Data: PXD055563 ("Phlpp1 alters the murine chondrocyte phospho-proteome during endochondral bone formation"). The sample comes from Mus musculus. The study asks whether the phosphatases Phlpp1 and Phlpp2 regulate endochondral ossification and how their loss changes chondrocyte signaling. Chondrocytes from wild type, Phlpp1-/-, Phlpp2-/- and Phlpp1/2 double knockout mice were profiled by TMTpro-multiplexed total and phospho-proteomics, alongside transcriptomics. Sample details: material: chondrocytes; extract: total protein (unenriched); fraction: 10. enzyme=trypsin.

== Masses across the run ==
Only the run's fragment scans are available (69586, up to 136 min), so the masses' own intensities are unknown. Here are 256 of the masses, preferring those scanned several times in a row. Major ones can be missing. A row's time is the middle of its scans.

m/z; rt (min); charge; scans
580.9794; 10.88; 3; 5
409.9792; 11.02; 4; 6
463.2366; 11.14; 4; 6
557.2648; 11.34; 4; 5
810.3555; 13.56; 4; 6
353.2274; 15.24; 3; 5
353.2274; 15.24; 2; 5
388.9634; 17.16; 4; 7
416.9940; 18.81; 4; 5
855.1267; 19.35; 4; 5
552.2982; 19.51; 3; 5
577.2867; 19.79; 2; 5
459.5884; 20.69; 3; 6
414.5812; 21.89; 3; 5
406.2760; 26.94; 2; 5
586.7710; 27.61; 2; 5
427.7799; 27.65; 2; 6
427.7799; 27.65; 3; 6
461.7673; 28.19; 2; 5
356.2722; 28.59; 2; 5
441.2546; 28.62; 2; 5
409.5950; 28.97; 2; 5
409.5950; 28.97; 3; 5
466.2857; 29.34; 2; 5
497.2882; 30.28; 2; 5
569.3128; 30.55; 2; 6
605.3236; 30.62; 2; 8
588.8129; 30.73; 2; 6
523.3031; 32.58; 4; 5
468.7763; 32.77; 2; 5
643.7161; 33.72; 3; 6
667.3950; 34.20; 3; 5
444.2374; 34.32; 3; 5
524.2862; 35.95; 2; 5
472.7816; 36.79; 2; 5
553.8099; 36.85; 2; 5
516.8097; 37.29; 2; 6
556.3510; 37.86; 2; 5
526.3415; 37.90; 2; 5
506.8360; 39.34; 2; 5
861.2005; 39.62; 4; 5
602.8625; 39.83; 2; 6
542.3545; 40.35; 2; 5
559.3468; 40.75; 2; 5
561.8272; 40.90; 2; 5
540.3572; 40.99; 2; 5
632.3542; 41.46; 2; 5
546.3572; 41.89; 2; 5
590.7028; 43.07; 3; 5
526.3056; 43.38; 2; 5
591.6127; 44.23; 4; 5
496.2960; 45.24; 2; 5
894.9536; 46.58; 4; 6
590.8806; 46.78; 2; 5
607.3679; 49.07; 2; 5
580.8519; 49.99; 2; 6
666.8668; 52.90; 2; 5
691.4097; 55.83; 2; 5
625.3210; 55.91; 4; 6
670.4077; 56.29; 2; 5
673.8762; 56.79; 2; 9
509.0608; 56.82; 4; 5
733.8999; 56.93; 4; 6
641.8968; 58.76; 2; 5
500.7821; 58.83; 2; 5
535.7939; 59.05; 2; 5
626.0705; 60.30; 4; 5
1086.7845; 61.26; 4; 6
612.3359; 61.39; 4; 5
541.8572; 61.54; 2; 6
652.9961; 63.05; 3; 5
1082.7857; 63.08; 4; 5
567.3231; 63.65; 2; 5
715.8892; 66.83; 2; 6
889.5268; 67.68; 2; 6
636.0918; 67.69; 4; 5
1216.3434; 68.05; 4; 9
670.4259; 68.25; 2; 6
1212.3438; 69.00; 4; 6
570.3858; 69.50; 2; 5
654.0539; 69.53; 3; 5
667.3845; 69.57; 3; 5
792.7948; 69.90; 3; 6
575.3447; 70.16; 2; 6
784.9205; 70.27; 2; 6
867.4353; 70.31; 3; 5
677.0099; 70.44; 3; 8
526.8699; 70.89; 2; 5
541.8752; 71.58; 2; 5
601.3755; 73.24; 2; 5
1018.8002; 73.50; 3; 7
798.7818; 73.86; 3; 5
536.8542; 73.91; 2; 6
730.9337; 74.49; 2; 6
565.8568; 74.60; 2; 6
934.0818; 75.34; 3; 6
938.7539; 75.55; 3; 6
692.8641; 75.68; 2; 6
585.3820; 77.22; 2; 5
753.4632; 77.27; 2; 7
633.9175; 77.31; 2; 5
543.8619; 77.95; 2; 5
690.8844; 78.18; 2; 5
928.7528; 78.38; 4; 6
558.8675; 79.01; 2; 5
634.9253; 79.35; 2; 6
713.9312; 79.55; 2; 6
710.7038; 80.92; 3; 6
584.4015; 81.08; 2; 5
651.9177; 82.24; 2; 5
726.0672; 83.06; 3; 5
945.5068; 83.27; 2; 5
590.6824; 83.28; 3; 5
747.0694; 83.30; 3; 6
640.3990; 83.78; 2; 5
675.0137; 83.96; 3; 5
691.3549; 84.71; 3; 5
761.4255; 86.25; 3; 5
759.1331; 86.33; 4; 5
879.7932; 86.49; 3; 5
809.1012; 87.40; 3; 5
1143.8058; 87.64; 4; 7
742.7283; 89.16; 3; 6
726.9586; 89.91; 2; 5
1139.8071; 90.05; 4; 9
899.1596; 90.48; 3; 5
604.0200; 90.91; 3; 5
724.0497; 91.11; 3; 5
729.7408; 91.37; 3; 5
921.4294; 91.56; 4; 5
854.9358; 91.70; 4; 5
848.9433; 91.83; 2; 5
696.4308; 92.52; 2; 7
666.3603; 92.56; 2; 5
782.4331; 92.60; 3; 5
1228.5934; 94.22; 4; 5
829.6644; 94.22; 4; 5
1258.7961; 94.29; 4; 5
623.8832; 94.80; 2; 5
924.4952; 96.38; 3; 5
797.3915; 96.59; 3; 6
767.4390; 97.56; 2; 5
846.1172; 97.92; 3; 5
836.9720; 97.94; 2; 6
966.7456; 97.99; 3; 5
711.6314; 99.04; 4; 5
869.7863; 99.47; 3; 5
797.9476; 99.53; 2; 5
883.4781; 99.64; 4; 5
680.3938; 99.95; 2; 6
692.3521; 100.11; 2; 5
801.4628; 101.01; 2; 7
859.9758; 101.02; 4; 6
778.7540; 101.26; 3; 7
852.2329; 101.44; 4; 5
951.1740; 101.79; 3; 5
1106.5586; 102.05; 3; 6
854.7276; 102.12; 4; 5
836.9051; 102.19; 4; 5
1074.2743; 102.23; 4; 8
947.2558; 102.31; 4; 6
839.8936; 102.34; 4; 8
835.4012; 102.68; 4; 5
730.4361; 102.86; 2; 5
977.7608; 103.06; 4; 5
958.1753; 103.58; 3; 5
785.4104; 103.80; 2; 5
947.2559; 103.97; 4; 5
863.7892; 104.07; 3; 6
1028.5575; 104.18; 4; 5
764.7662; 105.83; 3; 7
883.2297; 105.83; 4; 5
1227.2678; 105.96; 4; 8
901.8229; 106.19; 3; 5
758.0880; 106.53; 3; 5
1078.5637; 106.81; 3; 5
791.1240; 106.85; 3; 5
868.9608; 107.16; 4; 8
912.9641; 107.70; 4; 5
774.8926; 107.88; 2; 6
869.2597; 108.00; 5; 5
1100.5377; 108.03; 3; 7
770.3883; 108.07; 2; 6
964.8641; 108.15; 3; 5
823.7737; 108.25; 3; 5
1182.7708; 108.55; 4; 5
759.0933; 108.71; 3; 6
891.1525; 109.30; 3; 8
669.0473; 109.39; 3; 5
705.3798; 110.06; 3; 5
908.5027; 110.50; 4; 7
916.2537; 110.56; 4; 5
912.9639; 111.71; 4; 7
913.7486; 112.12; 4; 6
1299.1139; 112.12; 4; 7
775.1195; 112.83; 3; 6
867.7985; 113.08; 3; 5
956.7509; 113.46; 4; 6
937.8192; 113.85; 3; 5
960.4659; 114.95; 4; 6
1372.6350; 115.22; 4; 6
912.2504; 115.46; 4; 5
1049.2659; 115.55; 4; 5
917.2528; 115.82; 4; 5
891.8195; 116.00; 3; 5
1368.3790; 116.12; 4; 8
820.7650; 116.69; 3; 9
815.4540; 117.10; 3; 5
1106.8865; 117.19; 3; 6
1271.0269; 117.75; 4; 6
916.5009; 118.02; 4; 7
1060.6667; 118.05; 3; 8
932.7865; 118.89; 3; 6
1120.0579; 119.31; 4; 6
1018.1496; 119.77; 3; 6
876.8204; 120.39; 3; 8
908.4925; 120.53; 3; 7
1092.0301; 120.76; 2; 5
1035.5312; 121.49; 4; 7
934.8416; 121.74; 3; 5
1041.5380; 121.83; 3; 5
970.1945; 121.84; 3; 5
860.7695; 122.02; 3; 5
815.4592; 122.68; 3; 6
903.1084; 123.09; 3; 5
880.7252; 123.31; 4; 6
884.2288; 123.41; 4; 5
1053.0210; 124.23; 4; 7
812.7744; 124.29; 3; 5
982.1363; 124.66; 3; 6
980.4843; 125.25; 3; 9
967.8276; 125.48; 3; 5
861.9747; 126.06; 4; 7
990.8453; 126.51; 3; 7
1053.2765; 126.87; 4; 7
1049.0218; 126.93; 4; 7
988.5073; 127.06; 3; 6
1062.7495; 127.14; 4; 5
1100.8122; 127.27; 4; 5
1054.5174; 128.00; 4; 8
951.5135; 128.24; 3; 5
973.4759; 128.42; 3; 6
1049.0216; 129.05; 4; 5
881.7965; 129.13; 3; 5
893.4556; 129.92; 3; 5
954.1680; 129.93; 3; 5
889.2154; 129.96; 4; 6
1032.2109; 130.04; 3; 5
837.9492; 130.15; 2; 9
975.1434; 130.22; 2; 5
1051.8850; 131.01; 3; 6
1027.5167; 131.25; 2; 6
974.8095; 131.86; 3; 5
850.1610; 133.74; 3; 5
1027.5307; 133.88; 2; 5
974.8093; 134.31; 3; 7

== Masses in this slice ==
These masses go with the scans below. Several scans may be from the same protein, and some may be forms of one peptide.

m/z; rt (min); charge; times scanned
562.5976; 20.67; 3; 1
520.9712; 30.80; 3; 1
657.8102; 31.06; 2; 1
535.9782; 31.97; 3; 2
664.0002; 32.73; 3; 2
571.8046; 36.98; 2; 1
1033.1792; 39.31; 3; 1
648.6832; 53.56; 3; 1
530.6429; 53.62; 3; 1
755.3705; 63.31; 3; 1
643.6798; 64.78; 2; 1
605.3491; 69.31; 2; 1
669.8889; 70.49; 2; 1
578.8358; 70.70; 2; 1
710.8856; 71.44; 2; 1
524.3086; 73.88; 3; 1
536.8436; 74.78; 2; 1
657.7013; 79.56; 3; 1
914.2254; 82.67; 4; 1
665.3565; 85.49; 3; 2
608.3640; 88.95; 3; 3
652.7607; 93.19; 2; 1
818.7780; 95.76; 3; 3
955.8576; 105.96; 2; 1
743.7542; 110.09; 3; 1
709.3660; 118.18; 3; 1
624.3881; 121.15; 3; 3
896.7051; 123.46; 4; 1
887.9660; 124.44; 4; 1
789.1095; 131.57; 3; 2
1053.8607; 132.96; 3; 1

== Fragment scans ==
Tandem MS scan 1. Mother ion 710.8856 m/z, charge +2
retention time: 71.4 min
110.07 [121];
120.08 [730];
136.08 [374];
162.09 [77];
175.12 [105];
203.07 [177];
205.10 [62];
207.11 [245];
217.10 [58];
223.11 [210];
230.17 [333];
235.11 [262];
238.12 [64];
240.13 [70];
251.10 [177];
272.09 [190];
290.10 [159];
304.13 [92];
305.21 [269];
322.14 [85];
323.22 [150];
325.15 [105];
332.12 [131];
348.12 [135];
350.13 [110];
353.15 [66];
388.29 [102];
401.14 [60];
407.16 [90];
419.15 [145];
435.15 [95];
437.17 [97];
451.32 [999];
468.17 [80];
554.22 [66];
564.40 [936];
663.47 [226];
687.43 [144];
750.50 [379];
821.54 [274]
Annotated peaks:
m/z 451.32: y1
m/z 564.40: y2
m/z 663.47: y3
m/z 750.50: y4
m/z 821.54: y5
m/z 235.11: b2
m/z 350.13: b3
m/z 437.17: b4
m/z 217.10: b2-H2O
m/z 332.12: b3-H2O
m/z 419.15: b4-H2O
m/z 207.11: a2
m/z 322.14: a3
m/z 203.07: int SD
m/z 223.11: int SY-CO
m/z 251.10: int SY
m/z 272.09: int SDS-H2O
m/z 290.10: int SDS
m/z 120.08: F immonium
m/z 136.08: Y immonium
m/z 305.21: intact tag
Interpretation: FSDSYASVIK(+304.21)
Assignment confidence: 0.99
Protein: CTP synthase 1 (Ctps1, P70698)

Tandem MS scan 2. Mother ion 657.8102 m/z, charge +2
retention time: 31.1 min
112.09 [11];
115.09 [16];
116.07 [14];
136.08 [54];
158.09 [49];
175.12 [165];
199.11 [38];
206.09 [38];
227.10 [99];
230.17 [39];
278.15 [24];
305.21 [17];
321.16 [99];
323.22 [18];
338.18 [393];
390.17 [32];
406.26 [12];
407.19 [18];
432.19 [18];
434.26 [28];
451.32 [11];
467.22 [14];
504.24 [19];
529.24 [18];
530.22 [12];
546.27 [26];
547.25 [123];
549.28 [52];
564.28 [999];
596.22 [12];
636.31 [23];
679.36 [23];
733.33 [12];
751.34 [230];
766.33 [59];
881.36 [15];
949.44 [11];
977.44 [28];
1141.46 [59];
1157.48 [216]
Annotated peaks:
m/z 175.12: y1
m/z 338.18: y2
m/z 467.22: y3
m/z 564.28: y4
m/z 766.33: y6
m/z 881.36: y7
m/z 434.26: b1
m/z 549.28: b2
m/z 636.31: b3
m/z 751.34: b4
m/z 977.44: b6
m/z 158.09: y1-NH3
m/z 321.16: y2-NH3
m/z 546.27: y4-H2O
m/z 547.25: y4-NH3
m/z 733.33: b4-H2O
m/z 406.26: a1
m/z 949.44: a6
m/z 199.11: int PE-CO
m/z 227.10: int PE
m/z 390.17: int PEY
m/z 112.09: R-NH3 immonium
m/z 136.08: Y immonium
m/z 305.21: intact tag
Interpretation: (+304.21)-EDSDPEYR
Assignment confidence: 0.99
Protein: WD repeat-containing protein 7 (Wdr7, Q920I9)

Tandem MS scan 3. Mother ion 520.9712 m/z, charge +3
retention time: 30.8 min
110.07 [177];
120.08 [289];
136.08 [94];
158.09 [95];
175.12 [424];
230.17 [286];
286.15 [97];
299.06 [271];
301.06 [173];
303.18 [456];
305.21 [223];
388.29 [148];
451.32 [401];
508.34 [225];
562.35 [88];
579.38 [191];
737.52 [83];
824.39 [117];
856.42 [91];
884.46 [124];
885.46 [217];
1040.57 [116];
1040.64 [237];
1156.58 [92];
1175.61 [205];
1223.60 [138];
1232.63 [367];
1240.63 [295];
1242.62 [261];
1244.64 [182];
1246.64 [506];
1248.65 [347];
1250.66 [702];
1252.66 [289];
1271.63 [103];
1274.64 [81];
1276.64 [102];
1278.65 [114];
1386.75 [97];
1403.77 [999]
Annotated peaks:
m/z 175.12: y1
m/z 303.18: y2
m/z 824.39: y6
m/z 737.52: b1
m/z 158.09: y1-NH3
m/z 286.15: y2-NH3
m/z 136.08: Y immonium
m/z 305.21: intact tag
Interpretation: (+304.21)-K(+304.21)YQTEQR
Assignment confidence: 0.90
Protein: BAR/IMD domain-containing adapter protein 2 (Baiap2, Q8BKX1)

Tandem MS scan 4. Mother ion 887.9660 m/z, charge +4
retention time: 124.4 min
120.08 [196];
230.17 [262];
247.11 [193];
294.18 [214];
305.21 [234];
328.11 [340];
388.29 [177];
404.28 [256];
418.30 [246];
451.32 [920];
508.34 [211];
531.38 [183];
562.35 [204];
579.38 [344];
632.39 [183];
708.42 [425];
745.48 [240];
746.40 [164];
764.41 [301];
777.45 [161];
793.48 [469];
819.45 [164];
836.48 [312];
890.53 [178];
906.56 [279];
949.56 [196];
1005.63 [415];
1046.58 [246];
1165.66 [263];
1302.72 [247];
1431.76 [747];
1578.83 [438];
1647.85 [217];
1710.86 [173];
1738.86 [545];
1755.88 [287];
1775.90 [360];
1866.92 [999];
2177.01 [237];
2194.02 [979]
Annotated peaks:
m/z 451.32: y1
m/z 579.38: y2
m/z 708.42: y3
m/z 836.48: y4
m/z 949.56: y5
m/z 418.30: b1
m/z 531.38: b2
m/z 793.48: b4
m/z 906.56: b5
m/z 1005.63: b6
m/z 1165.66: b7
m/z 1302.72: b8
m/z 1431.76: b9
m/z 1578.83: b10
m/z 1738.86: b11
m/z 1866.92: b12
m/z 2194.02: b15
m/z 562.35: y2-NH3
m/z 819.45: y4-NH3
m/z 2177.01: b15-NH3
m/z 1710.86: a11
m/z 294.18: int PPV
m/z 328.11: int PDD
m/z 120.08: F immonium
m/z 305.21: intact tag
Interpretation: (+304.21)-LLFDLVC(+57.02)HEFC(+57.02)QPDDPPVILQEQK(+304.21)
Assignment confidence: 0.99
Protein: Protein SAAL1 (Saal1, Q9D2C2)

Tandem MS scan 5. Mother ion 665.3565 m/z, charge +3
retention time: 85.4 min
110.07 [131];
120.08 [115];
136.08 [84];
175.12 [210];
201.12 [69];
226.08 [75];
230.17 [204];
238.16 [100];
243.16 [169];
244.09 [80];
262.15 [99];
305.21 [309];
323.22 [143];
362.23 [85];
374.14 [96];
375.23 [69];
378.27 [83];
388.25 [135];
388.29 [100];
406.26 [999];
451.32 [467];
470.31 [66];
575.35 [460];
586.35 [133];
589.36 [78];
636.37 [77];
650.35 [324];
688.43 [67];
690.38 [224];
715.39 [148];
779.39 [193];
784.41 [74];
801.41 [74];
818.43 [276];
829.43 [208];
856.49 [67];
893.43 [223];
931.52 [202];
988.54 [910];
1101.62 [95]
Annotated peaks:
m/z 175.12: y1
m/z 262.15: y2
m/z 375.23: y3
m/z 575.35: y5
m/z 690.38: y6
m/z 818.43: y7
m/z 931.52: y8
m/z 988.54: y9
m/z 1101.62: y10
m/z 406.26: b1
m/z 650.35: b3
m/z 779.39: b4
m/z 893.43: b5
m/z 470.31: y4-H2O
m/z 801.41: y7-NH3
m/z 586.35: b3-CH4SO
m/z 715.39: b4-CH4SO
m/z 829.43: b5-CH4SO
m/z 378.27: a1
m/z 201.12: int SL
m/z 226.08: int EN-H2O
m/z 244.09: int EN
m/z 374.14: int PM(+15.99)E
m/z 305.21: intact tag
Interpretation: (+304.21)-TPM(+15.99)ENIGLQDSLLSR
Assignment confidence: 0.99
Protein: DNA replication licensing factor MCM3 (Mcm3, P25206)

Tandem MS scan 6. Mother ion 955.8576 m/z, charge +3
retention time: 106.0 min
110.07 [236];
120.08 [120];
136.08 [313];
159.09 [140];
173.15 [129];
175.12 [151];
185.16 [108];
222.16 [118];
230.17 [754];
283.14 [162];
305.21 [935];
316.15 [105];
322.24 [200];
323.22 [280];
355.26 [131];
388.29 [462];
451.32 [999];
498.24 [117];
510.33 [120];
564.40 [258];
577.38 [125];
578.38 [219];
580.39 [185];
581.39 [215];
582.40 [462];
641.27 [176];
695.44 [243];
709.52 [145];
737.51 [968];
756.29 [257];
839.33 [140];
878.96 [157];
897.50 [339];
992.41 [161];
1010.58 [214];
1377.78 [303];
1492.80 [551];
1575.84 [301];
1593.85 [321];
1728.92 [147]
Annotated peaks:
m/z 451.32: y1
m/z 564.40: y2
m/z 695.44: y3
m/z 897.50: y5
m/z 1010.58: y6
m/z 737.51: b1
m/z 510.33: b4++
m/z 1377.78: b7
m/z 1492.80: b8
m/z 1593.85: b9
m/z 878.96: b10++
m/z 1575.84: b9-H2O
m/z 709.52: a1
m/z 283.14: int PGQ
m/z 316.15: int LSD
m/z 641.27: int PGQGWD
m/z 136.08: Y immonium
m/z 159.09: W immonium
m/z 305.21: intact tag
Interpretation: (+304.21)-K(+304.21)PGQGWDDTYVLSDMLK(+304.21)
Assignment confidence: 0.99
Protein: eEF1A lysine and N-terminal methyltransferase (Mettl13, Q91YR5)

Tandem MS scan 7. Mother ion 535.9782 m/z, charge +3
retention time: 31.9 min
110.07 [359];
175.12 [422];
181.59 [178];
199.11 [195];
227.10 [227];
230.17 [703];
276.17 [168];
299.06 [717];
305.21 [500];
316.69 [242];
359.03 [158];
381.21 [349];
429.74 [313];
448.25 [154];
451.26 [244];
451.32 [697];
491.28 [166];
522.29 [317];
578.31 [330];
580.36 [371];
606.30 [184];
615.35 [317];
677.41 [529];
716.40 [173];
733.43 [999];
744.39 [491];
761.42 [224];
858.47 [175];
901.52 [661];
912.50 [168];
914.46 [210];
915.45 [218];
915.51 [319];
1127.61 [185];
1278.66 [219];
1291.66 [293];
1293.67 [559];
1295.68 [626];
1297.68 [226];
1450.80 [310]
Annotated peaks:
m/z 451.32: y1
m/z 580.36: y2
m/z 677.41: y3
m/z 316.69: b3++
m/z 761.42: b4
m/z 381.21: b4++
m/z 858.47: b5
m/z 429.74: b5++
m/z 578.31: b8++
m/z 615.35: b3-NH3
m/z 744.39: b4-NH3
m/z 733.43: a4
m/z 305.21: intact tag
Interpretation: (+304.21)-RGNEPAPEK(+304.21)
Assignment confidence: 0.99
Protein: Stromal membrane-associated protein 2 (Smap2, Q7TN29)

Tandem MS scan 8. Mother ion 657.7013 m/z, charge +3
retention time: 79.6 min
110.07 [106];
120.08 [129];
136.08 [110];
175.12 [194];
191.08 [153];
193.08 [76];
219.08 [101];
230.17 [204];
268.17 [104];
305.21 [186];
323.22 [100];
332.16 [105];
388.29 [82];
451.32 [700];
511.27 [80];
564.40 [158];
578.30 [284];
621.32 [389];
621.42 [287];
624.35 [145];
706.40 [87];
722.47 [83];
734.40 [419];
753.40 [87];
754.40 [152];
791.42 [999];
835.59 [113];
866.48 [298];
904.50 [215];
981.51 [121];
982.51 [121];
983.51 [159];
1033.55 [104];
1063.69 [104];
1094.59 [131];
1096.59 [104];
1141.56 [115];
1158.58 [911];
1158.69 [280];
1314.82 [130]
Annotated peaks:
m/z 451.32: y1
m/z 564.40: y2
m/z 621.42: y3
m/z 722.47: y4
m/z 621.32: b4
m/z 734.40: b5
m/z 791.42: b6
m/z 904.50: b7
m/z 1033.55: b8
m/z 706.40: a5
m/z 305.21: intact tag
Interpretation: (+304.21)-DGSGLGLEESTGLK(+304.21)
Assignment confidence: 0.99
Protein: ATPase family gene 2 protein homolog A (Afg2a, Q3UMC0)

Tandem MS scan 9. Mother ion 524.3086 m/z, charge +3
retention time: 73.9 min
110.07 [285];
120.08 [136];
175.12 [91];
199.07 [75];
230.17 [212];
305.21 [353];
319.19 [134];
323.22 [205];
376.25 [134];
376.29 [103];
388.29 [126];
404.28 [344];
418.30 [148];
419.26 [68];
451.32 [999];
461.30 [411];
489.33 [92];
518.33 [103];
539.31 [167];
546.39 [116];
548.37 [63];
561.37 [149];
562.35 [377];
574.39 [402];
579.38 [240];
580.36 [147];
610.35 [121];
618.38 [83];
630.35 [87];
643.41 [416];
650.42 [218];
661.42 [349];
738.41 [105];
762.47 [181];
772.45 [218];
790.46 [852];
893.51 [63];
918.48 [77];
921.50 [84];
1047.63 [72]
Annotated peaks:
m/z 451.32: y1
m/z 579.38: y2
m/z 650.42: y3
m/z 404.28: b1
m/z 461.30: b2
m/z 574.39: b3
m/z 661.42: b4
m/z 790.46: b5
m/z 921.50: b6
m/z 561.37: y2-H2O
m/z 562.35: y2-NH3
m/z 643.41: b4-H2O
m/z 772.45: b5-H2O
m/z 376.29: a1
m/z 546.39: a3
m/z 762.47: a5
m/z 893.51: a6
m/z 305.21: intact tag
Interpretation: (+304.21)-VGLSEMAQK(+304.21)
Assignment confidence: 0.99
Protein: ATPase family gene 2 protein homolog A (Afg2a, Q3UMC0)

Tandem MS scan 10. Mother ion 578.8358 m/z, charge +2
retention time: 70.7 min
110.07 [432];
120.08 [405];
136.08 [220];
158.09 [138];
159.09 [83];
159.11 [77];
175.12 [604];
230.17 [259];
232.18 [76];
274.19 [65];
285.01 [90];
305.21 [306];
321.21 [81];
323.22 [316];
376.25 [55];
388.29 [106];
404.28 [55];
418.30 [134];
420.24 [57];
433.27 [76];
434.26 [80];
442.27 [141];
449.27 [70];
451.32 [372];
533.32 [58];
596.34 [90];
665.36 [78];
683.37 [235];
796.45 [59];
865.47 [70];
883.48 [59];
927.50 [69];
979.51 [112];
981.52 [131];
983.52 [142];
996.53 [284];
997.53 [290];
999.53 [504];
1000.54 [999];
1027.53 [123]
Annotated peaks:
m/z 175.12: y1
m/z 274.19: y2
m/z 449.27: b2
m/z 596.34: b3
m/z 683.37: b4
m/z 796.45: b5
m/z 883.48: b6
m/z 158.09: y1-NH3
m/z 665.36: b4-H2O
m/z 865.47: b6-H2O
m/z 120.08: F immonium
m/z 305.21: intact tag
Interpretation: (+304.21)-GSFSLSVR
Assignment confidence: 0.99
Protein: Tyrosine-protein kinase Lyn (Lyn, P25911) (or a close relative)

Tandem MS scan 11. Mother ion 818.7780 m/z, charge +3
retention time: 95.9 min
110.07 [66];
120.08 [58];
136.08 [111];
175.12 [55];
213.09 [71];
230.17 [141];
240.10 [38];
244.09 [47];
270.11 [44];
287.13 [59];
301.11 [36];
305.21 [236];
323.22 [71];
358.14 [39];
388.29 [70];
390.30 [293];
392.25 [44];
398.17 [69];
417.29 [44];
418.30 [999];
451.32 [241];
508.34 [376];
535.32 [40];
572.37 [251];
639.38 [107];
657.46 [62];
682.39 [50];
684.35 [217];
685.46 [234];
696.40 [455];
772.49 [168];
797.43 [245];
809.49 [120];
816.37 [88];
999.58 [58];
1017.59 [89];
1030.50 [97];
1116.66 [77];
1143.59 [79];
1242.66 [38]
Annotated peaks:
m/z 451.32: y1
m/z 508.34: y2
m/z 639.38: y3
m/z 696.40: y4
m/z 809.49: y5
m/z 418.30: b1
m/z 572.37: b3
m/z 685.46: b4
m/z 772.49: b5
m/z 1017.59: b8
m/z 1116.66: b9
m/z 999.58: b8-H2O
m/z 390.30: a1
m/z 657.46: a4
m/z 244.09: int NE
m/z 301.11: int GNE
m/z 358.14: int GGNE
m/z 305.21: intact tag
Interpretation: (+304.21)-IPGISSTGVGDGGNELGMGK(+304.21)
Assignment confidence: 0.99
Protein: D-glutamate cyclase, mitochondrial (Dglucy, Q8BH86)

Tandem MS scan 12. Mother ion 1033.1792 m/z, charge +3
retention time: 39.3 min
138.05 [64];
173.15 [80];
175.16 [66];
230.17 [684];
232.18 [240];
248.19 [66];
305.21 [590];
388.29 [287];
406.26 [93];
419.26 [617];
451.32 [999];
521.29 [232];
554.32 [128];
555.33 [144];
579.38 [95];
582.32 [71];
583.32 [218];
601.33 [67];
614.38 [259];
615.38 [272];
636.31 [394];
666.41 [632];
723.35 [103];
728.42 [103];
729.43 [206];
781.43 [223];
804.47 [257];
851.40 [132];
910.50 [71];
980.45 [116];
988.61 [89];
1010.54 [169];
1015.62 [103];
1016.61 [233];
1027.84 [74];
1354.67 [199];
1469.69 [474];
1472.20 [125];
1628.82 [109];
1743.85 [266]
Annotated peaks:
m/z 451.32: y1
m/z 579.38: y2
m/z 666.41: y3
m/z 781.43: y4
m/z 1010.54: y6
m/z 1354.67: y9
m/z 1469.69: y10
m/z 406.26: b1
m/z 521.29: b2
m/z 636.31: b3
m/z 723.35: b4
m/z 851.40: b5
m/z 980.45: b6
m/z 1628.82: b9
m/z 1743.85: b10
m/z 305.21: intact tag
Interpretation: (+304.21)-TDDSQEK(+304.21)TDDSQETQDSQK(+304.21)
Assignment confidence: 0.99
Protein: DNA replication licensing factor MCM3 (Mcm3, P25206)

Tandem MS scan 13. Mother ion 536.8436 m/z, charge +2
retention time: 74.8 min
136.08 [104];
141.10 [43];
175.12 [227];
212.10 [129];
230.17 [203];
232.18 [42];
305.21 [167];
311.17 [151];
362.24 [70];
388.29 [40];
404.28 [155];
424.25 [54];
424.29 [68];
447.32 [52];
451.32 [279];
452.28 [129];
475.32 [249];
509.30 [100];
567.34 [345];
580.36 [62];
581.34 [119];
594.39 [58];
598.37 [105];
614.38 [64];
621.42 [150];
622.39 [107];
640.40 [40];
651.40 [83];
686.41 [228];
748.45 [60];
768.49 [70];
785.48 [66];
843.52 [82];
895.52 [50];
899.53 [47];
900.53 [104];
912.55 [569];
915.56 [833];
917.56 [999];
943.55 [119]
Annotated peaks:
m/z 175.12: y1
m/z 598.37: y5
m/z 362.24: b1
m/z 475.32: b2
m/z 686.41: b4
m/z 785.48: b5
m/z 581.34: y5-NH3
m/z 447.32: a2
m/z 305.21: intact tag
Interpretation: (+304.21)-GIPNVLR
Assignment confidence: 0.98
Protein: Cytochrome b-c1 complex subunit 8 (Uqcrq, Q9CQ69)

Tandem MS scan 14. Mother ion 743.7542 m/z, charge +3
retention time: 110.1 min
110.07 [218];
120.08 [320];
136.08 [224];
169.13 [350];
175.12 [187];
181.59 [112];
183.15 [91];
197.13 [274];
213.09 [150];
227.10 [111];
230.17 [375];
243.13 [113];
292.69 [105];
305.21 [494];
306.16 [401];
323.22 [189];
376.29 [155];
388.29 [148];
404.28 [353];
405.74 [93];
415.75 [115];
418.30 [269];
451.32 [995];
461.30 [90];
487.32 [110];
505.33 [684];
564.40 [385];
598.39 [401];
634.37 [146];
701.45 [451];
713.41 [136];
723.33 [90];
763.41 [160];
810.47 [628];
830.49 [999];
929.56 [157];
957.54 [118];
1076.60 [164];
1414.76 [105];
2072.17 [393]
Annotated peaks:
m/z 451.32: y1
m/z 598.39: y2
m/z 713.41: y3
m/z 810.47: y4
m/z 405.74: y4++
m/z 957.54: y5
m/z 404.28: b1
m/z 505.33: b2
m/z 701.45: b4
m/z 830.49: b5
m/z 929.56: b6
m/z 1076.60: b7
m/z 487.32: b2-H2O
m/z 376.29: a1
m/z 169.13: int PV-CO
m/z 197.13: int PV
m/z 213.09: int PD
m/z 120.08: F immonium
m/z 305.21: intact tag
Interpretation: (+304.21)-VTPVEVM(+15.99)PVFPDFK(+304.21)
Assignment confidence: 0.99
Protein: RNA polymerase II-associated factor 1 homolog (Paf1, Q8K2T8)

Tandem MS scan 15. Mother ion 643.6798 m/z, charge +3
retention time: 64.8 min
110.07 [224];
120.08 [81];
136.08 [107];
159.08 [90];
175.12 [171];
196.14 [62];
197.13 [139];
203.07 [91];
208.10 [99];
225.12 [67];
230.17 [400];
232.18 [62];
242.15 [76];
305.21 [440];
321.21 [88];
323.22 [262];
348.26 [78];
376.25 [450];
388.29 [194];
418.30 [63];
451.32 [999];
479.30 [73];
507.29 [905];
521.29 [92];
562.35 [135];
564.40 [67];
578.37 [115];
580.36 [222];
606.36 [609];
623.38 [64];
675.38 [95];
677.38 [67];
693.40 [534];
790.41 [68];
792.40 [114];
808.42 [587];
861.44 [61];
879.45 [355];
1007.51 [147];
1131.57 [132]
Annotated peaks:
m/z 451.32: y1
m/z 580.36: y2
m/z 376.25: b1
m/z 507.29: b2
m/z 606.36: b3
m/z 693.40: b4
m/z 808.42: b5
m/z 879.45: b6
m/z 1007.51: b7
m/z 562.35: y2-H2O
m/z 677.38: y3-NH3
m/z 792.40: y4-NH3
m/z 675.38: b4-H2O
m/z 790.41: b5-H2O
m/z 861.44: b6-H2O
m/z 348.26: a1
m/z 479.30: a2
m/z 578.37: a3
m/z 203.07: int SN(+0.98)
m/z 242.15: int QL
m/z 305.21: intact tag
Interpretation: (+304.21)-AMVSN(+0.98)AQLDNEK(+304.21)
Assignment confidence: 0.99
Protein: Leucine-rich repeat flightless-interacting protein 1 (Lrrfip1, Q3UZ39) (or a close relative)

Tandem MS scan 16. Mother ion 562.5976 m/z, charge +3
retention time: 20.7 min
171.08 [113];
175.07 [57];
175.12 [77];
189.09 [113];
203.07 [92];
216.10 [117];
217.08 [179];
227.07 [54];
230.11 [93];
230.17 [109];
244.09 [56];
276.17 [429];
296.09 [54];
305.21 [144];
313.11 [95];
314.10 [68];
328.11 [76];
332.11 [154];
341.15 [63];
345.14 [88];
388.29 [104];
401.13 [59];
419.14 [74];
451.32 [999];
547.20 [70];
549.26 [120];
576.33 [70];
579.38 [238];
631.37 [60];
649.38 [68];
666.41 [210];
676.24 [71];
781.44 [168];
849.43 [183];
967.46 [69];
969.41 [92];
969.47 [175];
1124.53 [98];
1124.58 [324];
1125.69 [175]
Against scan 12, this peptide measures about 1411.74 Da lighter. The peaks in common include that scan's y1, y2, y3 and y4. Shifted by that mass: scan 12's b9 to 217.08 (b2 here), b10 to 332.11 (b3 here).
Annotated peaks:
m/z 451.32: y1
m/z 579.38: y2
m/z 666.41: y3
m/z 781.44: y4
m/z 217.08: b2
m/z 332.11: b3
m/z 419.14: b4
m/z 547.20: b5
m/z 676.24: b6
m/z 649.38: y3-NH3
m/z 314.10: b3-H2O
m/z 401.13: b4-H2O
m/z 189.09: a2
m/z 175.07: int DS-CO
m/z 203.07: int DS
m/z 216.10: int SQ
m/z 230.11: int TQ
m/z 244.09: int QD
m/z 345.14: int SQE
m/z 305.21: intact tag
Interpretation: TDDSQETQDSQK(+304.21)
Assignment confidence: 0.99
Protein: DNA replication licensing factor MCM3 (Mcm3, P25206)

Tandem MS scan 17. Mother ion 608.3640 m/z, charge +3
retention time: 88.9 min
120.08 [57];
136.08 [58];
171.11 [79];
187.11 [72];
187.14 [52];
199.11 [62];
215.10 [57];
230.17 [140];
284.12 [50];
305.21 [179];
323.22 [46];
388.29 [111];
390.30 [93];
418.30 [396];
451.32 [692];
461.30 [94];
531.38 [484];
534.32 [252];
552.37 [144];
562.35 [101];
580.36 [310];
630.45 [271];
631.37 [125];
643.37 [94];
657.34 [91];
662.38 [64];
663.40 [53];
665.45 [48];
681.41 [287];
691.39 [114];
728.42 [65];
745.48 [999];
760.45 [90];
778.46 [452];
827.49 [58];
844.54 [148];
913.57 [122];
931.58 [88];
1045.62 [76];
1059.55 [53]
Annotated peaks:
m/z 451.32: y1
m/z 580.36: y2
m/z 681.41: y3
m/z 778.46: y4
m/z 418.30: b1
m/z 531.38: b2
m/z 630.45: b3
m/z 745.48: b4
m/z 844.54: b5
m/z 931.58: b6
m/z 1045.62: b7
m/z 562.35: y2-H2O
m/z 663.40: y3-H2O
m/z 760.45: y4-H2O
m/z 913.57: b6-H2O
m/z 390.30: a1
m/z 171.11: int PT-CO
m/z 187.11: int VS
m/z 199.11: int PT
m/z 215.10: int VD
m/z 305.21: intact tag
Interpretation: (+304.21)-ILVDVSNPTEK(+304.21)
Assignment confidence: 0.99
Protein: Metalloreductase STEAP3 (Steap3, Q8CI59)

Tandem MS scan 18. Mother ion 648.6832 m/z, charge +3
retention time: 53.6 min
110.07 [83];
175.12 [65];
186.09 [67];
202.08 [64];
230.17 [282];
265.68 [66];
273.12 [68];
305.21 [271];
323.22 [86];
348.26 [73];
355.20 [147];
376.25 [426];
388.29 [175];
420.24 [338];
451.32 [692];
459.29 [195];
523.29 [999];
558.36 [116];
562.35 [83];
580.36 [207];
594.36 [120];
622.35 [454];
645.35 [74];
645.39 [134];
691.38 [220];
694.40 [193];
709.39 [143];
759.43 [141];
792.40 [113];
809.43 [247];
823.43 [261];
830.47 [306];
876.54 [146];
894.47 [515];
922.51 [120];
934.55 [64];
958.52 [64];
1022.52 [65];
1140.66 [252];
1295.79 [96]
Against scan 15, this peptide measures about 15.01 Da heavier. Recurring here: that scan's b1, y1 and y2. Shifted by that mass: scan 15's b5 to 823.43, b6 to 894.47, b7 to 1022.52.
Annotated peaks:
m/z 451.32: y1
m/z 580.36: y2
m/z 694.40: y3
m/z 809.43: y4
m/z 922.51: y5
m/z 376.25: b1
m/z 523.29: b2
m/z 622.35: b3
m/z 709.39: b4
m/z 823.43: b5
m/z 894.47: b6
m/z 1022.52: b7
m/z 562.35: y2-H2O
m/z 792.40: y4-NH3
m/z 459.29: b2-CH4SO
m/z 558.36: b3-CH4SO
m/z 645.39: b4-CH4SO
m/z 691.38: b4-H2O
m/z 759.43: b5-CH4SO
m/z 830.47: b6-CH4SO
m/z 958.52: b7-CH4SO
m/z 348.26: a1
m/z 594.36: a3
m/z 186.09: int NA
m/z 202.08: int SN
m/z 273.12: int SNA
m/z 305.21: intact tag
Interpretation: (+304.21)-AM(+15.99)VSNAQLDNEK(+304.21)
Assignment confidence: 0.99
Protein: Leucine-rich repeat flightless-interacting protein 1 (Lrrfip1, Q3UZ39) (or a close relative)

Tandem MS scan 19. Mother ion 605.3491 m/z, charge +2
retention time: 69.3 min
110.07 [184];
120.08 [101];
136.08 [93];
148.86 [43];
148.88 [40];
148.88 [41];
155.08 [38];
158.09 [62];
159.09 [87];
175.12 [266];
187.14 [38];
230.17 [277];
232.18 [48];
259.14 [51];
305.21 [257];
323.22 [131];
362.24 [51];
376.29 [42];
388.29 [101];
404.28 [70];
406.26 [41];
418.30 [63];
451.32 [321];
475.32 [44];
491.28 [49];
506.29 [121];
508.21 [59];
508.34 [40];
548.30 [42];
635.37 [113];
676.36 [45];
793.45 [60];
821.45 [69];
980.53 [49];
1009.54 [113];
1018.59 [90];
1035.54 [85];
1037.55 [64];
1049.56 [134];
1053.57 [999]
Annotated peaks:
m/z 175.12: y1
m/z 406.26: b1
m/z 635.37: b4
m/z 821.45: b5
m/z 158.09: y1-NH3
m/z 259.14: y2-NH3
m/z 793.45: a5
m/z 159.09: W immonium
m/z 305.21: intact tag
Interpretation: (+304.21)-TATGWLTR
Assignment confidence: 0.90
Protein: SAYSvFN domain-containing protein 1 (Saysd1, Q8K190)

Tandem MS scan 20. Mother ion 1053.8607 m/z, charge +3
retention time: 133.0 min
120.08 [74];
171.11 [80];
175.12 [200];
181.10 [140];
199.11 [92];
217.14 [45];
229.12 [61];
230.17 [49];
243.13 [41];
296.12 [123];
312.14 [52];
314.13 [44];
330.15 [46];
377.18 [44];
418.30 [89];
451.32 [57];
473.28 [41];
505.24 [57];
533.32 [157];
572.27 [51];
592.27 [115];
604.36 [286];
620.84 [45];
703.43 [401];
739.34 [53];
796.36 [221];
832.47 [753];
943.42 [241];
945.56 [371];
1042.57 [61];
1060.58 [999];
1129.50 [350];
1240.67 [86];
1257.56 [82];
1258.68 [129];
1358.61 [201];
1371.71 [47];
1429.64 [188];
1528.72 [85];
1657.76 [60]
Annotated peaks:
m/z 175.12: y1
m/z 377.18: y3
m/z 505.24: y4
m/z 592.27: y5
m/z 739.34: y6
m/z 796.36: y7
m/z 943.42: y8
m/z 1129.50: y9
m/z 1257.56: y10
m/z 1358.61: y11
m/z 1429.64: y12
m/z 1528.72: y13
m/z 1657.76: y14
m/z 418.30: b1
m/z 533.32: b2
m/z 604.36: b3
m/z 703.43: b4
m/z 832.47: b5
m/z 945.56: b6
m/z 1060.58: b7
m/z 1258.68: b9
m/z 1042.57: b7-H2O
m/z 1240.67: b9-H2O
m/z 1371.71: b10-H2O
m/z 171.11: int AV
m/z 181.10: int PT-H2O
m/z 199.11: int PT
m/z 229.12: int VE
m/z 243.13: int EI
m/z 296.12: int DPT-H2O
m/z 312.14: int PTM-H2O
m/z 314.13: int DPT
m/z 330.15: int PTM
m/z 572.27: int PTMLE
m/z 120.08: F immonium
Interpretation: (+304.21)-IDAVEIDPTMLEVATQWFGFSQSDR
Assignment confidence: 0.99
Protein: eEF1A lysine and N-terminal methyltransferase (Mettl13, Q91YR5)

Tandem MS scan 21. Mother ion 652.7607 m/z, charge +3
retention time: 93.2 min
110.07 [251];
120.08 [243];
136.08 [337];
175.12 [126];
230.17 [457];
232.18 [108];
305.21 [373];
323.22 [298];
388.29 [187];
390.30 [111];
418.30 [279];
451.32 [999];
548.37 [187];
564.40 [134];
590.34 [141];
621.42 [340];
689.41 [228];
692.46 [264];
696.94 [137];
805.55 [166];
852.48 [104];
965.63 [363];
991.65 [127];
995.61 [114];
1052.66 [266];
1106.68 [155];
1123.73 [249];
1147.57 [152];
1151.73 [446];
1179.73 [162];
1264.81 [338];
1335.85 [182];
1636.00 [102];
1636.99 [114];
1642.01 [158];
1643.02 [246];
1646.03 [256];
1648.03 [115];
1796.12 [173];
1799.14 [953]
Annotated peaks:
m/z 451.32: y1
m/z 564.40: y2
m/z 621.42: y3
m/z 692.46: y4
m/z 805.55: y5
m/z 991.65: y7
m/z 1106.68: y8
m/z 418.30: b1
m/z 965.63: b3
m/z 1052.66: b4
m/z 1151.73: b5
m/z 1264.81: b6
m/z 1335.85: b7
m/z 696.94: b8++
m/z 390.30: a1
m/z 1123.73: a5
m/z 305.21: intact tag
Interpretation: (+304.21)-LK(+304.21)DSVLAGLK(+304.21)
Assignment confidence: 0.99
Protein: eEF1A lysine and N-terminal methyltransferase (Mettl13, Q91YR5)

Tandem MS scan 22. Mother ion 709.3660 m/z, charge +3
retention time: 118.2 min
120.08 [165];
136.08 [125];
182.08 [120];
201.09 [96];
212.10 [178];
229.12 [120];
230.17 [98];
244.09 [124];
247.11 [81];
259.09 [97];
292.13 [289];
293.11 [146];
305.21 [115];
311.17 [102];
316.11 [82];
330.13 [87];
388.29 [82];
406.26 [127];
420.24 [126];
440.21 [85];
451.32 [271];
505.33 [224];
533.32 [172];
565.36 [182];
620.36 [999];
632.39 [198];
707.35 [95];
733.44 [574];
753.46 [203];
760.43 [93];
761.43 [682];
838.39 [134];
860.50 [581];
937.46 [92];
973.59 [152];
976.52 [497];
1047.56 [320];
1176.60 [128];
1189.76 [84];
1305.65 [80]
Annotated peaks:
m/z 182.08: y1
m/z 406.26: b1
m/z 505.33: b2
m/z 620.36: b3
m/z 733.44: b4
m/z 976.52: b6
m/z 1047.56: b7
m/z 1176.60: b8
m/z 1305.65: b9
m/z 292.13: y2-H2O
m/z 293.11: y2-NH3
m/z 201.09: int AE
m/z 229.12: int DL
m/z 244.09: int QD
m/z 259.09: int EE
m/z 316.11: int DAE
m/z 330.13: int AEE
m/z 136.08: Y immonium
m/z 305.21: intact tag
Interpretation: (+304.21)-TVDLQDAEEAVELVQY
Assignment confidence: 0.99
Protein: DNA replication licensing factor MCM3 (Mcm3, P25206)

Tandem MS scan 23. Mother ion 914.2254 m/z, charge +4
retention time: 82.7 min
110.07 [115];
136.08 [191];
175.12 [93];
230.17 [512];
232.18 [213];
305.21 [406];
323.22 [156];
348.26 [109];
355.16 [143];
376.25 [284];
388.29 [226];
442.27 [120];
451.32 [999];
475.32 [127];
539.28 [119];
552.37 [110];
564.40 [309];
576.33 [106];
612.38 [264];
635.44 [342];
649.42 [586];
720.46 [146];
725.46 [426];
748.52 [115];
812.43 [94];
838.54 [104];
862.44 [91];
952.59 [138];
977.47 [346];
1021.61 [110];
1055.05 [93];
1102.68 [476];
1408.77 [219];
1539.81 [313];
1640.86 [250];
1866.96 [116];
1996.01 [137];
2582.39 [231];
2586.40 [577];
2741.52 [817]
Annotated peaks:
m/z 451.32: y1
m/z 552.37: y2
m/z 649.42: y3
m/z 720.46: y4
m/z 442.27: b1
m/z 612.38: b3
m/z 725.46: b4
m/z 838.54: b5
m/z 952.59: b6
m/z 1021.61: b7-H2O
m/z 110.07: H immonium
m/z 136.08: Y immonium
m/z 305.21: intact tag
Interpretation: (+304.21)-HGIILNSEIATN(+0.98)GETSDTVNDVGYQAPTK(+304.21)
Assignment confidence: 0.70
Competing matches: (+304.21)-HGIILNSEIATNGETSDTVN(+0.98)DVGYQAPTK(+304.21) 0.15
Protein: Leucine-rich repeat flightless-interacting protein 1 (Lrrfip1, Q3UZ39)

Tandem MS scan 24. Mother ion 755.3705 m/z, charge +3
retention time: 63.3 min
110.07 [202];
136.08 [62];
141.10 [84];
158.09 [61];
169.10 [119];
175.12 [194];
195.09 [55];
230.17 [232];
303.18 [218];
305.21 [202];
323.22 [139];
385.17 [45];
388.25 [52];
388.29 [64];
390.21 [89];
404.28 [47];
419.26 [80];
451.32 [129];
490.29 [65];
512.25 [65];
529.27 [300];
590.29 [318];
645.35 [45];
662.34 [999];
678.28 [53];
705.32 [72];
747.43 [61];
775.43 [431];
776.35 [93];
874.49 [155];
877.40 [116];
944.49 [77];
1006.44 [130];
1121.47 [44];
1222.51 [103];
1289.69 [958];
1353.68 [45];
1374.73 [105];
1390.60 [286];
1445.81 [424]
Annotated peaks:
m/z 175.12: y1
m/z 303.18: y3
m/z 390.21: y4
m/z 590.29: y6
m/z 705.32: y7
m/z 776.35: y8
m/z 877.40: y9
m/z 1006.44: y10
m/z 1121.47: y11
m/z 1222.51: y12
m/z 1390.60: y14
m/z 419.26: b1
m/z 490.29: b2
m/z 662.34: b4
m/z 775.43: b5
m/z 874.49: b6
m/z 158.09: y1-NH3
m/z 747.43: a5
m/z 141.10: int PA-CO
m/z 169.10: int PA
m/z 385.17: int PATD
m/z 305.21: intact tag
Interpretation: (+304.21)-NAGDLVPATDETADAESGAR
Assignment confidence: 0.99
Protein: CDKN2A-interacting protein (Cdkn2aip, Q8BI72)

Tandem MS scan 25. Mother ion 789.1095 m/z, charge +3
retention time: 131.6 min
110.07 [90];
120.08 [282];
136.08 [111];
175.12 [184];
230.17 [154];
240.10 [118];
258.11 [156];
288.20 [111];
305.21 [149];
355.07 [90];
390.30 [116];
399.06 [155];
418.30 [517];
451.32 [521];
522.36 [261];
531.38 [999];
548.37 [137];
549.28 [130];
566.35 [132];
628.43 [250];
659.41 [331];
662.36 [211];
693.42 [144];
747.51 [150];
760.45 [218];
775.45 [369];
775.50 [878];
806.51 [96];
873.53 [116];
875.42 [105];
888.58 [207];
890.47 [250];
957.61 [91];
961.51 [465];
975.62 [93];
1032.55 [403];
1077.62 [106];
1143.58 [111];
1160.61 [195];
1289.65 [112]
Annotated peaks:
m/z 175.12: y1
m/z 549.28: y5
m/z 662.36: y6
m/z 775.45: y7
m/z 890.47: y8
m/z 961.51: y9
m/z 1032.55: y10
m/z 1160.61: y11
m/z 1289.65: y12
m/z 418.30: b1
m/z 531.38: b2
m/z 628.43: b3
m/z 775.50: b4
m/z 888.58: b5
m/z 975.62: b6
m/z 1143.58: y11-NH3
m/z 957.61: b6-H2O
m/z 390.30: a1
m/z 747.51: a4
m/z 240.10: int EQ-H2O
m/z 258.11: int EQ
m/z 120.08: F immonium
m/z 305.21: intact tag
Interpretation: (+304.21)-ILPFLSTEQAADILMATAR
Assignment confidence: 0.99
Protein: Protein PAT1 homolog 1 (Patl1, Q3TC46)
Further peaks fit a co-eluting peptide: (+304.21)-VQEVIFGLALLNSSSPDLR (3+, m/z 788.12): y2 288.20, b4 760.45, b5 873.53, y8 875.42, b7 1077.62

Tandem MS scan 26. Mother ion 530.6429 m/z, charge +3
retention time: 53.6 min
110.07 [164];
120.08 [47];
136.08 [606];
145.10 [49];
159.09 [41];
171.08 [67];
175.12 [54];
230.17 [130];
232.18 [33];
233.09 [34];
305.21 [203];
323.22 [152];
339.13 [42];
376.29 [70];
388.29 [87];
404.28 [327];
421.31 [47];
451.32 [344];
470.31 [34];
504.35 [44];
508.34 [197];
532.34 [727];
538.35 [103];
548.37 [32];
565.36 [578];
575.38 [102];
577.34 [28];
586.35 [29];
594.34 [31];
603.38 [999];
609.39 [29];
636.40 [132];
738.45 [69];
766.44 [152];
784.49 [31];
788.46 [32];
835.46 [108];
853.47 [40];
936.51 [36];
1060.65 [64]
Annotated peaks:
m/z 451.32: y1
m/z 508.34: y2
m/z 565.36: y3
m/z 636.40: y4
m/z 404.28: b1
m/z 532.34: b2
m/z 603.38: b3
m/z 766.44: b4
m/z 853.47: b5
m/z 586.35: b3-NH3
m/z 835.46: b5-H2O
m/z 936.51: b6-H2O
m/z 376.29: a1
m/z 504.35: a2
m/z 575.38: a3
m/z 738.45: a4
m/z 136.08: Y immonium
m/z 305.21: intact tag
Interpretation: (+304.21)-VQAYSTAGGK(+304.21)
Assignment confidence: 0.99
Protein: Gap junction alpha-1 protein (Gja1, P23242)

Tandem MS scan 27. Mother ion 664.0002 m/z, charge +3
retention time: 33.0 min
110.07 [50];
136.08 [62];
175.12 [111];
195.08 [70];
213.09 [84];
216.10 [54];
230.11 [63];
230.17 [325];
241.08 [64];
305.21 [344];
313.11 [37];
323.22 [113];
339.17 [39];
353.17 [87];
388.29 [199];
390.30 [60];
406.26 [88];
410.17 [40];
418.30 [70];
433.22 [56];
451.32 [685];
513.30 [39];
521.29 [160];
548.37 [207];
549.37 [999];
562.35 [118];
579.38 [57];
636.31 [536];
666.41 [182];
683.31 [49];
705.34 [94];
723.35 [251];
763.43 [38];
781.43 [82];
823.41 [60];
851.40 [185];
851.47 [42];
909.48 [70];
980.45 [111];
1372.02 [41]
Relative to scan 16, the neutral mass is about 304.21 Da heavier. Recurring here: scan 16's y1, y2, y3 and y4. Shifted by that mass: that scan's b2 to 521.29, b3 to 636.31, b4 to 723.35, b5 to 851.40, b6 to 980.45.
Annotated peaks:
m/z 451.32: y1
m/z 579.38: y2
m/z 666.41: y3
m/z 781.43: y4
m/z 406.26: b1
m/z 521.29: b2
m/z 636.31: b3
m/z 723.35: b4
m/z 851.40: b5
m/z 980.45: b6
m/z 562.35: y2-NH3
m/z 763.43: y4-H2O
m/z 705.34: b4-H2O
m/z 823.41: a5
m/z 216.10: int SQ
m/z 230.11: int TQ
m/z 305.21: intact tag
Interpretation: (+304.21)-TDDSQETQDSQK(+304.21)
Assignment confidence: 0.99
Protein: DNA replication licensing factor MCM3 (Mcm3, P25206)

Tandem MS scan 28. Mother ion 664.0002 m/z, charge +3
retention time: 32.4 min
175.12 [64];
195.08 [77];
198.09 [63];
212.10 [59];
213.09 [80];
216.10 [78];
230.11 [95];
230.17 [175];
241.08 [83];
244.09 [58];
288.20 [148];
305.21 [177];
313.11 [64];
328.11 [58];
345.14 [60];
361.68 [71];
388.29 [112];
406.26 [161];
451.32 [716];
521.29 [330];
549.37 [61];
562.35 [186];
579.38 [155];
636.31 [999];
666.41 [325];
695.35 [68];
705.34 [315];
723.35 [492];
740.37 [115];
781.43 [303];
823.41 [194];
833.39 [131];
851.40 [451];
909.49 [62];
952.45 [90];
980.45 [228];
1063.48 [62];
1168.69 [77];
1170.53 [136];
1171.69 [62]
The same precursor as scan 27. Shared peaks include scan 27's b3, b4, b5, b6, y1, y2, y3 and y4.
Annotated peaks:
m/z 451.32: y1
m/z 579.38: y2
m/z 666.41: y3
m/z 781.43: y4
m/z 909.49: y5
m/z 406.26: b1
m/z 521.29: b2
m/z 636.31: b3
m/z 723.35: b4
m/z 851.40: b5
m/z 980.45: b6
m/z 562.35: y2-NH3
m/z 705.34: b4-H2O
m/z 833.39: b5-H2O
m/z 1063.48: b7-H2O
m/z 695.35: a4
m/z 823.41: a5
m/z 952.45: a6
m/z 198.09: int SQ-H2O
m/z 212.10: int TQ-H2O
m/z 216.10: int SQ
m/z 230.11: int TQ
m/z 244.09: int QD
m/z 345.14: int SQE
m/z 305.21: intact tag
Interpretation: (+304.21)-TDDSQETQDSQK(+304.21)
Assignment confidence: 0.99
Protein: DNA replication licensing factor MCM3 (Mcm3, P25206)

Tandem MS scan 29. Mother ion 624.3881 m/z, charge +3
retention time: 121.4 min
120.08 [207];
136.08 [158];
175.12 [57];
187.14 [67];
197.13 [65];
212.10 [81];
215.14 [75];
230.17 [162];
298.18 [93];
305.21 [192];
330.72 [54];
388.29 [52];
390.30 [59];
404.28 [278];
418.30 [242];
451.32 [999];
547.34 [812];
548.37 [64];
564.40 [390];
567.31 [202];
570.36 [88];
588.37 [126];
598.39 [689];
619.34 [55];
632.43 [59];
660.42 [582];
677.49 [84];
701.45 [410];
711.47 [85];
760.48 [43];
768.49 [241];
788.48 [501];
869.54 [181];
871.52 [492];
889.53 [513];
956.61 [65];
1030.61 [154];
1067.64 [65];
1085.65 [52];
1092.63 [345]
Annotated peaks:
m/z 451.32: y1
m/z 598.39: y2
m/z 711.47: y3
m/z 768.49: y4
m/z 869.54: y5
m/z 418.30: b1
m/z 547.34: b2
m/z 660.42: b3
m/z 788.48: b4
m/z 889.53: b5
m/z 871.52: b5-H2O
m/z 1085.65: b7-H2O
m/z 390.30: a1
m/z 632.43: a3
m/z 760.48: a4
m/z 187.14: int TL-CO
m/z 197.13: int TL-H2O
m/z 215.14: int TL
m/z 120.08: F immonium
m/z 305.21: intact tag
Interpretation: (+304.21)-IEIQTLTGLFK(+304.21)
Assignment confidence: 0.99
Protein: Caspase-6 (Casp6, O08738)

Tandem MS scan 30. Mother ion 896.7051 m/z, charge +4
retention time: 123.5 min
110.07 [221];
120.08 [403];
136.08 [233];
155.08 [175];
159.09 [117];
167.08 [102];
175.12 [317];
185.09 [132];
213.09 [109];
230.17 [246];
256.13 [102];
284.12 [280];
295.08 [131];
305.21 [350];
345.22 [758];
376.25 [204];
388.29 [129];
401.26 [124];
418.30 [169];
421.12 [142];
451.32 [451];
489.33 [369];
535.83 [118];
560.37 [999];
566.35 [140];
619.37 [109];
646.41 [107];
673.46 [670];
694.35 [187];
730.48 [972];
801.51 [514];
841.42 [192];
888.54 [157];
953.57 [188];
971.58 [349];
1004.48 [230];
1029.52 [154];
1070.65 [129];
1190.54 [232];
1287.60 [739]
Annotated peaks:
m/z 175.12: y1
m/z 345.22: y3
m/z 694.35: y6
m/z 841.42: y7
m/z 1004.48: y8
m/z 1190.54: y10
m/z 1287.60: y11
m/z 1029.52: y19++
m/z 376.25: b1
m/z 489.33: b2
m/z 560.37: b3
m/z 673.46: b4
m/z 730.48: b5
m/z 801.51: b6
m/z 888.54: b7
m/z 971.58: b8-H2O
m/z 1070.65: b9-H2O
m/z 155.08: int PG
m/z 284.12: int PGE
m/z 295.08: int M(+15.99)M(+15.99)
m/z 120.08: F immonium
m/z 136.08: Y immonium
m/z 305.21: intact tag
Interpretation: (+304.21)-ALALGASTVM(+15.99)M(+15.99)GSLLAATTEAPGEYFFSDGIR
Assignment confidence: 0.90
Protein: Inosine-5'-monophosphate dehydrogenase 2 (Impdh2, P24547)

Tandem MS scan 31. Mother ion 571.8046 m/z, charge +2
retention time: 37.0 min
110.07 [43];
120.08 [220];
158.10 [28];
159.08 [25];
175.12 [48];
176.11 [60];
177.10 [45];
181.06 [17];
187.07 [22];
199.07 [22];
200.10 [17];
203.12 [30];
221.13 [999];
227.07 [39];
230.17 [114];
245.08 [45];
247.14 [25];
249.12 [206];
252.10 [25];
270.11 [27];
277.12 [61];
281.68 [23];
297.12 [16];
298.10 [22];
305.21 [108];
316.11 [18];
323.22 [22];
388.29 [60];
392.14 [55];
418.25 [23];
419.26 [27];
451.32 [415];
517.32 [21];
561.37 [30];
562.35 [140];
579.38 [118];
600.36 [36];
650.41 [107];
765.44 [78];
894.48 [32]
Annotated peaks:
m/z 451.32: y1
m/z 579.38: y2
m/z 650.41: y3
m/z 765.44: y4
m/z 894.48: y5
m/z 249.12: b2
m/z 561.37: y2-H2O
m/z 562.35: y2-NH3
m/z 221.13: a2
m/z 159.08: int DA-CO
m/z 187.07: int DA
m/z 200.10: int AQ
m/z 227.07: int ED-H2O
m/z 245.08: int ED
m/z 277.12: int FE
m/z 298.10: int EDA-H2O
m/z 316.11: int EDA
m/z 392.14: int FED
m/z 120.08: F immonium
m/z 305.21: intact tag
Interpretation: TFEDAQK(+304.21)
Assignment confidence: 0.99
Protein: RNA polymerase II-associated factor 1 homolog (Paf1, Q8K2T8)

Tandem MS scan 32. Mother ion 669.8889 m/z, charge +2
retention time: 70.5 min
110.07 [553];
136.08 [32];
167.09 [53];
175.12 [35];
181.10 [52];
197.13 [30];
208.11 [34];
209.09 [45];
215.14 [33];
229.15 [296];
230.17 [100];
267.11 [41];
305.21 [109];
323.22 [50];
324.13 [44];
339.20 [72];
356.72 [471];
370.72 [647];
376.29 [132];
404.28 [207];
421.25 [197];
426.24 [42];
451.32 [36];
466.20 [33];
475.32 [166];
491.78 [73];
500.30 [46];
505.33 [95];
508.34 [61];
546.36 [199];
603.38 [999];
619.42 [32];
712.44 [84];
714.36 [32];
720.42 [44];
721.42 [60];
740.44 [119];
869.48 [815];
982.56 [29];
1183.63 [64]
Annotated peaks:
m/z 229.15: y2
m/z 404.28: b1
m/z 475.32: b2
m/z 546.36: b3
m/z 603.38: b4
m/z 740.44: b5
m/z 370.72: b5++
m/z 869.48: b6
m/z 982.56: b7
m/z 491.78: b7++
m/z 339.20: y3-H2O
m/z 426.24: b6-H2O++
m/z 376.29: a1
m/z 712.44: a5
m/z 267.11: int HE
m/z 324.13: int GHE
m/z 110.07: H immonium
m/z 305.21: intact tag
Interpretation: (+304.21)-VAAGHELQPL
Assignment confidence: 0.99
Protein: Gap junction alpha-1 protein (Gja1, P23242)

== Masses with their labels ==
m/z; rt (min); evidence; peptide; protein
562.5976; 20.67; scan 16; TDDSQETQDSQK(+304.21); Mcm3
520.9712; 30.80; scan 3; (+304.21)-K(+304.21)YQTEQR; Baiap2
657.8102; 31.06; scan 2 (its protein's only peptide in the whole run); (+304.21)-EDSDPEYR; Wdr7 (rests on one peptide)
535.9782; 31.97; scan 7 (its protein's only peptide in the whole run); (+304.21)-RGNEPAPEK(+304.21); Smap2 (rests on one peptide)
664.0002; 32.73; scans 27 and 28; (+304.21)-TDDSQETQDSQK(+304.21); Mcm3
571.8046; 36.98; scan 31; TFEDAQK(+304.21); Paf1
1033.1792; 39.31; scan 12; (+304.21)-TDDSQEK(+304.21)TDDSQETQDSQK(+304.21); Mcm3
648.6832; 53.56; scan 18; (+304.21)-AM(+15.99)VSNAQLDNEK(+304.21); Lrrfip1 (or a close relative)
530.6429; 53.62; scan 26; (+304.21)-VQAYSTAGGK(+304.21); Gja1
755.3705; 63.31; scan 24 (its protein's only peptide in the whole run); (+304.21)-NAGDLVPATDETADAESGAR; Cdkn2aip (rests on one peptide)
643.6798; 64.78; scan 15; (+304.21)-AMVSN(+0.98)AQLDNEK(+304.21); Lrrfip1 (or a close relative)
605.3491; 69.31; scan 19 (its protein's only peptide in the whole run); (+304.21)-TATGWLTR; Saysd1 (rests on one peptide)
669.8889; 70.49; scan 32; (+304.21)-VAAGHELQPL; Gja1
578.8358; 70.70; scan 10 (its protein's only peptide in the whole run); (+304.21)-GSFSLSVR; Lyn (or a close relative) (rests on one peptide)
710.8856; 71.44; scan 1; FSDSYASVIK(+304.21); Ctps1
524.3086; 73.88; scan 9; (+304.21)-VGLSEMAQK(+304.21); Afg2a
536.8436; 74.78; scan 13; (+304.21)-GIPNVLR; Uqcrq
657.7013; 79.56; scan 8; (+304.21)-DGSGLGLEESTGLK(+304.21); Afg2a
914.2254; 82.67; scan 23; (+304.21)-HGIILNSEIATN(+0.98)GETSDTVNDVGYQAPTK(+304.21) (uncertain); Lrrfip1
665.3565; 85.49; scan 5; (+304.21)-TPM(+15.99)ENIGLQDSLLSR; Mcm3
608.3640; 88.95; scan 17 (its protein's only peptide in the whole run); (+304.21)-ILVDVSNPTEK(+304.21); Steap3 (rests on one peptide)
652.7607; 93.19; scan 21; (+304.21)-LK(+304.21)DSVLAGLK(+304.21); Mettl13
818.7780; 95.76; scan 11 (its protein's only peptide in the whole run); (+304.21)-IPGISSTGVGDGGNELGMGK(+304.21); Dglucy (rests on one peptide)
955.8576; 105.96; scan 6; (+304.21)-K(+304.21)PGQGWDDTYVLSDMLK(+304.21); Mettl13
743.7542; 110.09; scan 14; (+304.21)-VTPVEVM(+15.99)PVFPDFK(+304.21); Paf1
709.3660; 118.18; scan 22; (+304.21)-TVDLQDAEEAVELVQY; Mcm3
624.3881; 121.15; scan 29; (+304.21)-IEIQTLTGLFK(+304.21); Casp6
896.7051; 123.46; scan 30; (+304.21)-ALALGASTVM(+15.99)M(+15.99)GSLLAATTEAPGEYFFSDGIR; Impdh2
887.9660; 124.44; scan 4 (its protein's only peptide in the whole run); (+304.21)-LLFDLVC(+57.02)HEFC(+57.02)QPDDPPVILQEQK(+304.21); Saal1 (rests on one peptide)
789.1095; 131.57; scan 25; (+304.21)-ILPFLSTEQAADILMATAR; Patl1
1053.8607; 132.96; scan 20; (+304.21)-IDAVEIDPTMLEVATQWFGFSQSDR; Mettl13

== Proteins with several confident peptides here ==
- Scans 5, 12, 16, 22, 27 and 28: 4 peptides of DNA replication licensing factor MCM3 (Mcm3, P25206). These scans cover residues 464-478, 636-651 and 722-740 of its 812 residues.
- Scans 6, 20 and 21: 3 peptides of eEF1A lysine and N-terminal methyltransferase (Mettl13, Q91YR5). These scans cover residues 521-545, 621-630 and 677-693 of its 698 residues.
- Scans 8 and 9: 2 peptides of ATPase family gene 2 protein homolog A (Afg2a, Q3UMC0). These scans cover residues 110-118 and 276-289 of its 893 residues.
- Scans 14 and 31: 2 peptides of RNA polymerase II-associated factor 1 homolog (Paf1, Q8K2T8). These scans cover residues 182-188 and 199-212 of its 535 residues.
- Scans 15, 18 and 23: 2 peptides of Leucine-rich repeat flightless-interacting protein 1 (Lrrfip1, Q3UZ39). These scans cover residues 118-129 and 195-223 of its 729 residues. 1 of the peptides could also come from a close relative.
- Scans 26 and 32: 2 peptides of Gap junction alpha-1 protein (Gja1, P23242). These scans cover residues 14-23 and 347-356 of its 382 residues.